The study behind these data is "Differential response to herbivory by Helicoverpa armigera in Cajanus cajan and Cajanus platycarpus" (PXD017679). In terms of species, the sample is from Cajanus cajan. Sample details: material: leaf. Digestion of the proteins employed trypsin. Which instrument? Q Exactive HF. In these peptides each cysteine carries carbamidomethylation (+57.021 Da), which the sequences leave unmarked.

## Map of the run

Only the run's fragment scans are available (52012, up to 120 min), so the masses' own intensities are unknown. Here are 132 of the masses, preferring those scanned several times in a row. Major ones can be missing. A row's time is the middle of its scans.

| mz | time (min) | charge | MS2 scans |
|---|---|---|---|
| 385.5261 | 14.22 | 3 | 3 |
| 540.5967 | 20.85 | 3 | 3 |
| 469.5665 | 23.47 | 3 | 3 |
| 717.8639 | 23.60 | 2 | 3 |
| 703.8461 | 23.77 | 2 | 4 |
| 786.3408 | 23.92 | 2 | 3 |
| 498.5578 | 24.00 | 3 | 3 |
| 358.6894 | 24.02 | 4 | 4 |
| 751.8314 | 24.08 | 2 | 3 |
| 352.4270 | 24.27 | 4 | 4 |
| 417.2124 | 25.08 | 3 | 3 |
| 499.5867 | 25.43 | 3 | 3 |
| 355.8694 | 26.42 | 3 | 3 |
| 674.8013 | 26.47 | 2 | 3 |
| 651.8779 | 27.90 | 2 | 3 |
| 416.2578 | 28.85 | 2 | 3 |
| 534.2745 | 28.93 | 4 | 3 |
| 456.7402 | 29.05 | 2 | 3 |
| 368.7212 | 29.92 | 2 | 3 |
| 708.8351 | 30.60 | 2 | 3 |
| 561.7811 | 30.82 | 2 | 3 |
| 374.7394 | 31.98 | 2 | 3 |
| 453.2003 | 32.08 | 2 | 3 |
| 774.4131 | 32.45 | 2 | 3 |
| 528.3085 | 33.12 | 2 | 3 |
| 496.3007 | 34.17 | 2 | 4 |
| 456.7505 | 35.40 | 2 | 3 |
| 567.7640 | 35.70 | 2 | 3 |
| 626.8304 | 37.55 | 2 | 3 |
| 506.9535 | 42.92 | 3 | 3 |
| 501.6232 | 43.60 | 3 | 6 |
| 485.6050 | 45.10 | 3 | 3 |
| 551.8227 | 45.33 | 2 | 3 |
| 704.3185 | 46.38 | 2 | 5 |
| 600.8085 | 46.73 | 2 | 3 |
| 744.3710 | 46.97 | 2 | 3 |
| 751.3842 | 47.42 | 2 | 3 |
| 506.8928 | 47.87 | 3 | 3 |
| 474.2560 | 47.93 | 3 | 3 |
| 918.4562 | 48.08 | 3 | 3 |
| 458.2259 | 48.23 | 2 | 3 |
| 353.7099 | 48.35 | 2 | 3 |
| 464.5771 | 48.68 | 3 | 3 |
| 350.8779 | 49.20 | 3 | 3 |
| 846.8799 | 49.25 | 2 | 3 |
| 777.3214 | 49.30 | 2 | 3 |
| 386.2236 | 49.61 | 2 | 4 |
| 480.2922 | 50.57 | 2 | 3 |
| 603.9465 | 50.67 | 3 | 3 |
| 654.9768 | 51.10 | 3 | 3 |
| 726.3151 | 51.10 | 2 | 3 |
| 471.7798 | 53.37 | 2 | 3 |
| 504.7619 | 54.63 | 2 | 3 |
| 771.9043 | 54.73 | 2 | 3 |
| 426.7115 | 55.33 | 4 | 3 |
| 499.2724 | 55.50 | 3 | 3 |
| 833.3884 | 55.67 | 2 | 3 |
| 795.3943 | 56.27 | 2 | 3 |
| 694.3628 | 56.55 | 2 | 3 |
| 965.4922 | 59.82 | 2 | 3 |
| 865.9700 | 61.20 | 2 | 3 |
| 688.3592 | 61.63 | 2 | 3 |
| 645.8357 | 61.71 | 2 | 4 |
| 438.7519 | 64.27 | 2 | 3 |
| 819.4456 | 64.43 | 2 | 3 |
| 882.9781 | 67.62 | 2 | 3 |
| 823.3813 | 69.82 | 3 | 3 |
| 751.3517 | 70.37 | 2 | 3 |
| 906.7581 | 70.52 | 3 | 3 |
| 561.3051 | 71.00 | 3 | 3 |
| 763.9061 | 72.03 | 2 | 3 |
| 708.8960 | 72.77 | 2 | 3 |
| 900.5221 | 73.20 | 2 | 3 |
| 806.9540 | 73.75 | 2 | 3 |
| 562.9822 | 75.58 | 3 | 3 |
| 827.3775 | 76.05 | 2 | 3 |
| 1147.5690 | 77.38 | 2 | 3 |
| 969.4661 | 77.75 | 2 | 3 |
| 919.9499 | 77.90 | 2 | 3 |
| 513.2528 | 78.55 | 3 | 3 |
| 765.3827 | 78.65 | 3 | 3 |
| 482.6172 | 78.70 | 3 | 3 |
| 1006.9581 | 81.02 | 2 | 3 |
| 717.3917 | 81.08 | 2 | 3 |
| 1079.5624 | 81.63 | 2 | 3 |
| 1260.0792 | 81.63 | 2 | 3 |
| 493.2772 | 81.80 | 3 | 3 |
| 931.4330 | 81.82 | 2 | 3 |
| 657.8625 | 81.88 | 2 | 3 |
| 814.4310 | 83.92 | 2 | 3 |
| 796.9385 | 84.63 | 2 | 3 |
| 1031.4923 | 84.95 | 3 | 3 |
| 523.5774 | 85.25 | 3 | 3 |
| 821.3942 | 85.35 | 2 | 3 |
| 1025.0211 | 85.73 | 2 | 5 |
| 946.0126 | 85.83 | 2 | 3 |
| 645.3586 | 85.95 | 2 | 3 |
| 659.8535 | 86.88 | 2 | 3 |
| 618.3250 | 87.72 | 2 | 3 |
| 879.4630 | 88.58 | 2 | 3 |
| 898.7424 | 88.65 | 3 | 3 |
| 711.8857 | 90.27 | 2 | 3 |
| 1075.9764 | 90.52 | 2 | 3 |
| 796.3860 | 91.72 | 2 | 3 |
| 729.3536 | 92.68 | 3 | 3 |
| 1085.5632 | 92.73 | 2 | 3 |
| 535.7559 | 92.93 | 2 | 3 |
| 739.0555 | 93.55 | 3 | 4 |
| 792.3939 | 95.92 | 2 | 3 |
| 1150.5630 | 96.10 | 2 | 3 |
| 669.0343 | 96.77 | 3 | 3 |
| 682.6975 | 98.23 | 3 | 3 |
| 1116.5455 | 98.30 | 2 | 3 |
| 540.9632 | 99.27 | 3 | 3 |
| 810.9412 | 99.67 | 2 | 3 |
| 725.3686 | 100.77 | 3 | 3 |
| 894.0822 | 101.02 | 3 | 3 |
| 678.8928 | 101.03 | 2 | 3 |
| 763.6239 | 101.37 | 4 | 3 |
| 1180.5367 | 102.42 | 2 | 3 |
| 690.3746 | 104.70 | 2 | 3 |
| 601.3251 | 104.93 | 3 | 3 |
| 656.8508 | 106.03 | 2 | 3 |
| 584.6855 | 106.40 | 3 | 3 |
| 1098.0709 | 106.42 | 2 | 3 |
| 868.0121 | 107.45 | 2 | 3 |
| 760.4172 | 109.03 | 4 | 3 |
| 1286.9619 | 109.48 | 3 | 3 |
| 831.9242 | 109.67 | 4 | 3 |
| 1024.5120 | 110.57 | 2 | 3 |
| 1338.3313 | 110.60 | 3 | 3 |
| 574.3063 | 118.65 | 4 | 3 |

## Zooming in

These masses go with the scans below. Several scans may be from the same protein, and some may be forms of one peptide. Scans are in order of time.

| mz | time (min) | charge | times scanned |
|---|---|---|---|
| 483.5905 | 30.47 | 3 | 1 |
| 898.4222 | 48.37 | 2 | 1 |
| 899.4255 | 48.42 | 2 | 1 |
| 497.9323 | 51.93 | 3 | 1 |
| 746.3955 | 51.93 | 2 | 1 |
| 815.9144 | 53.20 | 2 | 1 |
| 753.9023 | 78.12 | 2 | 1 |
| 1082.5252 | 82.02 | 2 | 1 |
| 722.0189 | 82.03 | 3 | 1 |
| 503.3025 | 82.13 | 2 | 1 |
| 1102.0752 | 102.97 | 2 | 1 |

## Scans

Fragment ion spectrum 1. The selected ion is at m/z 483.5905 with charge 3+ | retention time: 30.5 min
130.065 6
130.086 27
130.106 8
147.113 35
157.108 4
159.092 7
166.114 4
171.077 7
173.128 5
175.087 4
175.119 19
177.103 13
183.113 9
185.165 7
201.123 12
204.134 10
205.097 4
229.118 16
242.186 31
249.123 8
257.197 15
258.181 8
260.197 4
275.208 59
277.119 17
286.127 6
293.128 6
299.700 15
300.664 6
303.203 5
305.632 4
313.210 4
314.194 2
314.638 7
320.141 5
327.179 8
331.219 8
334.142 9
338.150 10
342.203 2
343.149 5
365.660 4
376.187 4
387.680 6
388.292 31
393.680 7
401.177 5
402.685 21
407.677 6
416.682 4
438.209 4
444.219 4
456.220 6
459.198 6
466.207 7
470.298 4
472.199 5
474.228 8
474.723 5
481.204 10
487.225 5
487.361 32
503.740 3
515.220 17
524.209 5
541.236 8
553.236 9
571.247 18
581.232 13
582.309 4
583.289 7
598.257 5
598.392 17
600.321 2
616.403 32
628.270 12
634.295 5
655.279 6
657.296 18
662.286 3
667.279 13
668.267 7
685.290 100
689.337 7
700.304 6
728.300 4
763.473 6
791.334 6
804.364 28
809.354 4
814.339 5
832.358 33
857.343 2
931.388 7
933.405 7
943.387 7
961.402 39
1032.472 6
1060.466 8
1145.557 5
Matched peaks: none made
What it could be: no reliable match

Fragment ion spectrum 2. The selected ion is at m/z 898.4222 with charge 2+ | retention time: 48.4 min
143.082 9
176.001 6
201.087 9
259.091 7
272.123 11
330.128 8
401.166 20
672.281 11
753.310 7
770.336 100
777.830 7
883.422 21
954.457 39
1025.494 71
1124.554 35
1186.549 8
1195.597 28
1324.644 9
Matched peaks: 770.336 = y7+, 1025.494 = y10+, 954.457 = y9+, 1124.554 = y11+, 1195.597 = y12+, 883.422 = y8+, 401.166 = b4+, 672.281 = b7+, 272.123 = b3+, 1324.644 = y13+, 201.087 = internal-AE, 143.082 = b2+, 330.128 = internal-AEE, 753.310 = y7-NH3+, 259.091 = internal-EE
What it could be:
1. AAEEAEAVAAIPCSGHGR (confidence 99%)
From: Alliin lyase (KK1_002584, A0A151SND2)

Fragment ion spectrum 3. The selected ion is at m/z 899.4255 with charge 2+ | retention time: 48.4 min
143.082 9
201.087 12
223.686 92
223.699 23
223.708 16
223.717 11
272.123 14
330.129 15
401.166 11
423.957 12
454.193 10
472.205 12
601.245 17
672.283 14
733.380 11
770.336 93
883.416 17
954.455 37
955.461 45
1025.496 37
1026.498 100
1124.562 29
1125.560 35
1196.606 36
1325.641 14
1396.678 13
Matched peaks: 1026.498 = b11+, 770.336 = y7+, 955.461 = y9+ isotope, 1025.496 = y10+, 954.455 = y9+, 1125.560 = y11+ isotope, 1124.562 = y11+, 601.245 = b6+, 883.416 = y8+, 330.129 = internal-AEE, 672.283 = b7+, 272.123 = b3+, 201.087 = internal-AE, 472.205 = b5+, 401.166 = b4+, 454.193 = b5-H2O+, 143.082 = b2+
What it could be:
1. AAEEAEAVAAIPCSGHGR via the M+2 peak (confidence 99%)
From: Alliin lyase (KK1_002584, A0A151SND2)

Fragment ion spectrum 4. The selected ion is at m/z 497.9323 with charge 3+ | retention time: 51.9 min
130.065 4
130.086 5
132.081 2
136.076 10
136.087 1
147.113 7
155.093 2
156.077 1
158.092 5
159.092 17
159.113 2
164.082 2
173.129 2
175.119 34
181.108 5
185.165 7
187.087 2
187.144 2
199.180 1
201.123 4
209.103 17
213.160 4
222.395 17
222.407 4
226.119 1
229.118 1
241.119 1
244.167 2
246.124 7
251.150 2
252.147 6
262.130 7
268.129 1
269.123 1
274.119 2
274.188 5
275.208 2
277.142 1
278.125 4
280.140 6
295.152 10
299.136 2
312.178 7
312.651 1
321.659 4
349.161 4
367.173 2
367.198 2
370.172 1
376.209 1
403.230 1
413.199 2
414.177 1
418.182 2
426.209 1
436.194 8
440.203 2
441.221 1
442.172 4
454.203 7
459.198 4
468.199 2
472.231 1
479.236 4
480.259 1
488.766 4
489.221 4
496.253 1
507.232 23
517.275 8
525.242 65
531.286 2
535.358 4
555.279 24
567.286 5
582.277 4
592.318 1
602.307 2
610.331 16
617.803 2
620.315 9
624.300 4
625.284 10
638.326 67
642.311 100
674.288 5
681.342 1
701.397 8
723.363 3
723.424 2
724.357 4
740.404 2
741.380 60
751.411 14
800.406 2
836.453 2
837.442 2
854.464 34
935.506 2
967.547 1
Matched peaks: 642.311 = y5+, 638.326 = b7+, 525.242 = b6+, 741.380 = y6+, 854.464 = y7+, 175.119 = y1+, 555.279 = y4+, 507.232 = b6-H2O+, 209.103 = b2+, 159.092 = immonium W, 610.331 = a7+, 751.411 = b8+, 295.152 = y2-NH3+, 625.284 = y5-NH3+, 620.315 = b7-H2O+, 436.194 = b5-H2O+, 185.165 = internal-LV-CO, 312.178 = y2+, 454.203 = b5+, 262.130 = b3-H2O+, 252.147 = a3+, 280.140 = b3+, 181.108 = a2+, 158.092 = y1-NH3+, 724.357 = y6-NH3+, 321.659 = y5++, 213.160 = internal-LV, 349.161 = b4-H2O+, 488.766 = b11-H2O++, 624.300 = y5-H2O+, 723.363 = y6-H2O+, 367.173 = b4+, 468.199 = internal-SGWH, 837.442 = y7-NH3+, 836.453 = y7-H2O+, 967.547 = y8+, 426.209 = a5+, 312.651 = y5-H2O++, 376.209 = b8++, 241.119 = y3-NH3++
What it could be:
1. HAASSAILVSGWHR (confidence 99%)
From: Alliin lyase (KK1_002584, A0A151SND2)

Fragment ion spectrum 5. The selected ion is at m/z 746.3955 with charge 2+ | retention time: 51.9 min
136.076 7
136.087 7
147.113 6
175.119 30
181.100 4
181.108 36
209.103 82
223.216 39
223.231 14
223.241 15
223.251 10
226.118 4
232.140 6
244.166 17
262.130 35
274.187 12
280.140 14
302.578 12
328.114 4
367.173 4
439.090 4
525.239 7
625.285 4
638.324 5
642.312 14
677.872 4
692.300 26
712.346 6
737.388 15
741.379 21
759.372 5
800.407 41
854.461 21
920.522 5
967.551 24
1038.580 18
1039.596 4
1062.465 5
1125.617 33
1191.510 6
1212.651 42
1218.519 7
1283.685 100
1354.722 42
Same neutral mass as scan 4, at another charge and at about the same time. Recurring here: that scan's b4+, b6+, b7+, y1+, y5+, y6+, y7+ and y8+.
Matched peaks: 1283.685 = y12+, 209.103 = b2+, 1354.722 = y13+, 1212.651 = y11+, 181.108 = a2+, 262.130 = b3-H2O+, 1125.617 = y10+, 175.119 = y1+, 967.551 = y8+, 854.461 = y7+, 741.379 = y6+, 1038.580 = y9+, 737.388 = precursor-H2O++, 642.312 = y5+, 280.140 = b3+, 525.239 = b6+, 638.324 = b7+, 677.872 = y13++, 367.173 = b4+, 625.285 = y5-NH3+
What it could be:
1. HAASSAILVSGWHR (confidence 99%)
From: Alliin lyase (KK1_002584, A0A151SND2)

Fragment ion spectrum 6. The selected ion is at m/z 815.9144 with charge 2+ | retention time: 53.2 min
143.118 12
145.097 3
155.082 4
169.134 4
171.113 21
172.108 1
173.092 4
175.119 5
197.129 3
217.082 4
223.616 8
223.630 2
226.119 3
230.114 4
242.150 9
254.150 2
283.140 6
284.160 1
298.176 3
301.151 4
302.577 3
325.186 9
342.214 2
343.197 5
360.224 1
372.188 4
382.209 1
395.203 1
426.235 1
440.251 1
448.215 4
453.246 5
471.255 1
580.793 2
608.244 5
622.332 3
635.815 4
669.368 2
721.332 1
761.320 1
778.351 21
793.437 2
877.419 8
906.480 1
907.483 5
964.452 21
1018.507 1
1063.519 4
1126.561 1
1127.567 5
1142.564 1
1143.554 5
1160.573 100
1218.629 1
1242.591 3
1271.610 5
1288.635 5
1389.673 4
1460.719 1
Matched peaks: 1160.573 = y11+, 171.113 = b2+, 778.351 = y7+, 964.452 = y9+, 143.118 = a2+, 242.150 = b3+, 325.186 = b4-H2O+, 877.419 = y8+, 283.140 = internal-ATQ-H2O, 1143.554 = y11-NH3+, 343.197 = b4+, 1271.610 = y12-NH3+, 453.246 = b5-H2O+, 175.119 = y1+, 1288.635 = y12+, 608.244 = y5+, 230.114 = internal-TQ, 173.092 = internal-AT, 169.134 = internal-PV-CO, 1389.673 = y13+, 155.082 = internal-AT-H2O, 635.815 = y12-H2O++, 1063.519 = y10+, 448.215 = y4+, 301.151 = internal-ATQ, 197.129 = internal-PV, 145.097 = internal-AT-CO, 226.119 = internal-QP, 580.793 = y11++, 1460.719 = y14+, 284.160 = internal-PVS, 721.332 = y6+, 1142.564 = y11-H2O+, 761.320 = y7-NH3+, 440.251 = internal-PVSVG, 426.235 = internal-TQPV, 471.255 = b5+
What it could be:
1. AVATQPVSVGICGSER (confidence 99%)
From: Oryzain alpha chain (KK1_019239, A0A151TC72)
Likely interfering peptide: TDATDGYNAVQVGYR/2 at m/z 815.38, with 217.082 = b2+, 395.203 = y3+, 622.332 = y5+, 906.480 = y8+, 1126.561 = y10+

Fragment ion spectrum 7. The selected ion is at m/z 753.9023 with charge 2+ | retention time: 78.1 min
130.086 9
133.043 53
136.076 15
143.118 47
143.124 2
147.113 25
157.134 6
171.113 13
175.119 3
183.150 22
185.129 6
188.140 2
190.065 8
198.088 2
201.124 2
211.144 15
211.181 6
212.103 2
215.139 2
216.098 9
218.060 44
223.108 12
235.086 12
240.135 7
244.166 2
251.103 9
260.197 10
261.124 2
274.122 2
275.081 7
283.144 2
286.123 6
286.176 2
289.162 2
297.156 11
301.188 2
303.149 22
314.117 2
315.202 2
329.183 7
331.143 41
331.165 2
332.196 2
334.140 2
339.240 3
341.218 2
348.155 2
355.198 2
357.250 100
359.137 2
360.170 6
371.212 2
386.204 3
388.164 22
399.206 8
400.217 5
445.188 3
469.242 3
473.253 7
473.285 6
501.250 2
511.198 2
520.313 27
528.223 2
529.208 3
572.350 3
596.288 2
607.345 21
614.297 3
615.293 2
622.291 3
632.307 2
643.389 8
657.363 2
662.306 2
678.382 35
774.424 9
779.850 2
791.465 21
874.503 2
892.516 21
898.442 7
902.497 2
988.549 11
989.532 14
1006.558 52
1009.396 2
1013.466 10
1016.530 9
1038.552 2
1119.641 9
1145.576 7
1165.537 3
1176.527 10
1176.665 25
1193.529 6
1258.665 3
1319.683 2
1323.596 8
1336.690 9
Matched peaks: 357.250 = y3+, 133.043 = immonium C(cam), 1006.558 = y9+, 143.118 = a2+, 218.060 = internal-CG, 331.143 = b3+, 678.382 = y6+, 520.313 = y4+, 147.113 = y1+, 1176.665 = y11+, 388.164 = b4+, 183.150 = internal-PI-CO, 303.149 = a3+, 791.465 = y7+, 607.345 = y5+, 892.516 = y8+, 211.144 = internal-PI, 136.076 = immonium Y, 989.532 = y9-NH3+, 171.113 = b2+, 988.549 = y9-H2O+, 260.197 = y2+, 130.086 = y1-NH3+, 1336.690 = y12+, 1119.641 = y10+, 216.098 = internal-NT, 190.065 = internal-CG-CO, 329.183 = internal-INT, 473.253 = a5+, 360.170 = a4+, 157.134 = internal-LA-CO, 185.129 = internal-LA, 400.217 = internal-NTLA, 445.188 = internal-CGIN, 386.204 = internal-GINT, 339.240 = y3-H2O+, 615.293 = b6+, 215.139 = internal-TL, 874.503 = y8-H2O+, 274.122 = internal-IC, 261.124 = internal-YP, 348.155 = internal-SYP, 286.176 = internal-TLA, 198.088 = internal-NT-H2O, 501.250 = b5+
What it could be:
1. GICGINTLASYPIK (confidence 99%)
From: Oryzain alpha chain (KK1_019239, A0A151TC72)
Likely interfering peptide: SYLENQMAVALGGR/2 at m/z 754.88, with 175.119 = y1+, 251.103 = b2+, 289.162 = y3+, 473.285 = y5+, 572.350 = y6+, 643.389 = y7+, 774.424 = y8+, 1016.530 = y10+, 1145.576 = y11+, 1258.665 = y12+

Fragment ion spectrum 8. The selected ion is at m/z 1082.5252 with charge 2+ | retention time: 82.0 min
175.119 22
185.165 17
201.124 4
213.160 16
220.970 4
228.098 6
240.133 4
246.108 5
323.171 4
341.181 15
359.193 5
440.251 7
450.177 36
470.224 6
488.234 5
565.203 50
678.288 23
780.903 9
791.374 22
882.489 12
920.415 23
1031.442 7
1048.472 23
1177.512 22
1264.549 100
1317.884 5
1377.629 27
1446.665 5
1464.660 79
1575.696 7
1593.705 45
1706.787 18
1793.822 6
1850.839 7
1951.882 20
Matched peaks: 1264.549 = y10+, 1464.660 = y12+, 565.203 = y4+, 1593.705 = y13+, 450.177 = y3+, 1377.629 = y11+, 678.288 = y5+, 920.415 = y7+, 1048.472 = y8+, 791.374 = y6+, 175.119 = y1+, 1177.512 = y9+, 1951.882 = y17+, 1706.787 = y14+, 185.165 = a2+, 213.160 = b2+, 882.489 = b9-H2O+, 1850.839 = y16+, 1031.442 = y8-NH3+, 440.251 = b5-H2O+, 1575.696 = y13-H2O+, 1793.822 = y15+, 228.098 = internal-TGS-H2O, 1446.665 = y12-H2O+, 359.193 = internal-TGSL, 246.108 = internal-TGS, 201.124 = internal-VT
What it could be:
1. IVTGSLESLSEQELIDCDR (confidence 99%)
From: Oryzain alpha chain (KK1_019239, A0A151TC72)

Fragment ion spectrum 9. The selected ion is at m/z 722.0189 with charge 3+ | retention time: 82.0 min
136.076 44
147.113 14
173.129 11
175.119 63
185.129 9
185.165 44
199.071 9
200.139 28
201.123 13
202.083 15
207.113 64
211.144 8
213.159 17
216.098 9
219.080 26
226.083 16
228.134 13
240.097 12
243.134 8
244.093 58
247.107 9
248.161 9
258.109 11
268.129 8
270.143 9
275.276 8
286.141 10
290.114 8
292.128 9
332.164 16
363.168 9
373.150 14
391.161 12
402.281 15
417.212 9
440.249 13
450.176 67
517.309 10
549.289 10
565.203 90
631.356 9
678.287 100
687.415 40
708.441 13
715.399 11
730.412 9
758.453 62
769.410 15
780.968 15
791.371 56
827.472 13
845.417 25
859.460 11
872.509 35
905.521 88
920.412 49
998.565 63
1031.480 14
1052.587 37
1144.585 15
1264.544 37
Same neutral mass as scan 8, in a different charge state and at about the same time. Recurring here: that scan's b2+, y1+, y3+, y4+, y5+, y6+, y7+ and y10+.
Matched peaks: 678.287 = y5+, 565.203 = y4+, 450.176 = y3+, 175.119 = y1+, 791.371 = y6+, 920.412 = y7+, 185.165 = a2+, 1264.544 = y10+, 213.159 = b2+, 769.410 = b8-H2O+, 440.249 = b5-H2O+
What it could be:
1. IVTGSLESLSEQELIDCDR (confidence 90%)
From: Oryzain alpha chain (KK1_019239, A0A151TC72)

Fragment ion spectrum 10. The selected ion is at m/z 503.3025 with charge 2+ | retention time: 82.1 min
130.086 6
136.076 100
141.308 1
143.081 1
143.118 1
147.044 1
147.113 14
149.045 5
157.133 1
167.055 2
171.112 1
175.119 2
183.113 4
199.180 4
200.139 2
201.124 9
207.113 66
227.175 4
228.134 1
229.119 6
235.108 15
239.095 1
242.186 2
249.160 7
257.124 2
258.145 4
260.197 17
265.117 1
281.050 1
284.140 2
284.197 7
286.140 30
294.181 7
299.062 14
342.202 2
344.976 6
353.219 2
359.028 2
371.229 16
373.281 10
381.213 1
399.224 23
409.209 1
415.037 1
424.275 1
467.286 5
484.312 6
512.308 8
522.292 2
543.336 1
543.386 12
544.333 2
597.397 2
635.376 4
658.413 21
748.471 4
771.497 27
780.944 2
Matched peaks: 136.076 = immonium Y, 207.113 = a2+, 286.140 = internal-LDG, 771.497 = y7+, 399.224 = internal-LDGL, 658.413 = y6+, 260.197 = y2+, 235.108 = b2+, 147.113 = y1+, 543.386 = y5+, 373.281 = y3+, 201.124 = internal-LD-CO, 284.197 = internal-GLI, 229.119 = internal-LD, 130.086 = y1-NH3+, 199.180 = internal-LI-CO, 227.175 = internal-LI, 242.186 = y2-H2O+, 143.118 = internal-GL-CO, 171.112 = internal-GL
What it could be:
1. AYLDGLILK (confidence 90%)
From: Alliin lyase (KK1_002584, A0A151SND2)

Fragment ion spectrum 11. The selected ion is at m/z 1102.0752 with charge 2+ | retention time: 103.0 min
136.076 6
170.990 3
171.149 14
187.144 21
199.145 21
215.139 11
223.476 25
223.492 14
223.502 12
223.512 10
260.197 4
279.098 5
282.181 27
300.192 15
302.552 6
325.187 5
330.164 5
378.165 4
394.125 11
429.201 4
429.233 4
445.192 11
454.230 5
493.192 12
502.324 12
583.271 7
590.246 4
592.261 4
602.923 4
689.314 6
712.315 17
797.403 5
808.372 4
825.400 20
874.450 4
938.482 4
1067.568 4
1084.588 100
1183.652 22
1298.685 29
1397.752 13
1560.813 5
Matched peaks: 1084.588 = y9+, 1298.685 = y11+, 282.181 = b3-H2O+, 1183.652 = y10+, 187.144 = internal-TI-CO, 199.145 = b2+, 712.315 = internal-PLNEEE, 300.192 = b3+, 171.149 = a2+, 1397.752 = y12+, 502.324 = y4+, 493.192 = internal-DDYV, 394.125 = internal-DDY, 215.139 = internal-TI, 445.192 = internal-TIDD, 583.271 = internal-PLNEE, 136.076 = immonium Y, 454.230 = internal-PLNE, 279.098 = internal-DY, 330.164 = internal-TID, 325.187 = internal-PLN, 1560.813 = y13+, 378.165 = internal-DYV, 429.233 = internal-VTID, 1067.568 = y9-NH3+, 260.197 = y2+, 874.450 = y7+
What it could be:
1. VVTIDDYVDVPLNEEELLK (confidence 99%)
From: Oryzain alpha chain (KK1_019239, A0A151TC72)

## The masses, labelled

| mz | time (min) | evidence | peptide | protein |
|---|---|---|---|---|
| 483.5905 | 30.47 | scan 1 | unknown | - |
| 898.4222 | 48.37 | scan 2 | AAEEAEAVAAIPCSGHGR | Alliin lyase (A0A151SND2) |
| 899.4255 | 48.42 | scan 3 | AAEEAEAVAAIPCSGHGR via the M+2 peak | Alliin lyase (A0A151SND2) |
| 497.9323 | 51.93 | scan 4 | HAASSAILVSGWHR | Alliin lyase (A0A151SND2) |
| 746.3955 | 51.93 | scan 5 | HAASSAILVSGWHR | Alliin lyase (A0A151SND2) |
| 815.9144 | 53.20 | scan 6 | AVATQPVSVGICGSER | Oryzain alpha chain (A0A151TC72) |
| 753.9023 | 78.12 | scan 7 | GICGINTLASYPIK | Oryzain alpha chain (A0A151TC72) |
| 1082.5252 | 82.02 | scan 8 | IVTGSLESLSEQELIDCDR | Oryzain alpha chain (A0A151TC72) |
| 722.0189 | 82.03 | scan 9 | IVTGSLESLSEQELIDCDR | Oryzain alpha chain (A0A151TC72) |
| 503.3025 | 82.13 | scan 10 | AYLDGLILK | Alliin lyase (A0A151SND2) |
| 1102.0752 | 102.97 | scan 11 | VVTIDDYVDVPLNEEELLK | Oryzain alpha chain (A0A151TC72) |

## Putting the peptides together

- Scans 2, 3, 4, 5 and 10: 3 peptides of Alliin lyase (KK1_002584, A0A151SND2). These scans cover residues 40-66 and 110-123 of its 216 residues.
- Scans 6, 7, 8, 9 and 11: 4 peptides of Oryzain alpha chain (KK1_019239, A0A151TC72). These scans cover residues 202-220, 268-302 and 365-378 of its 466 residues.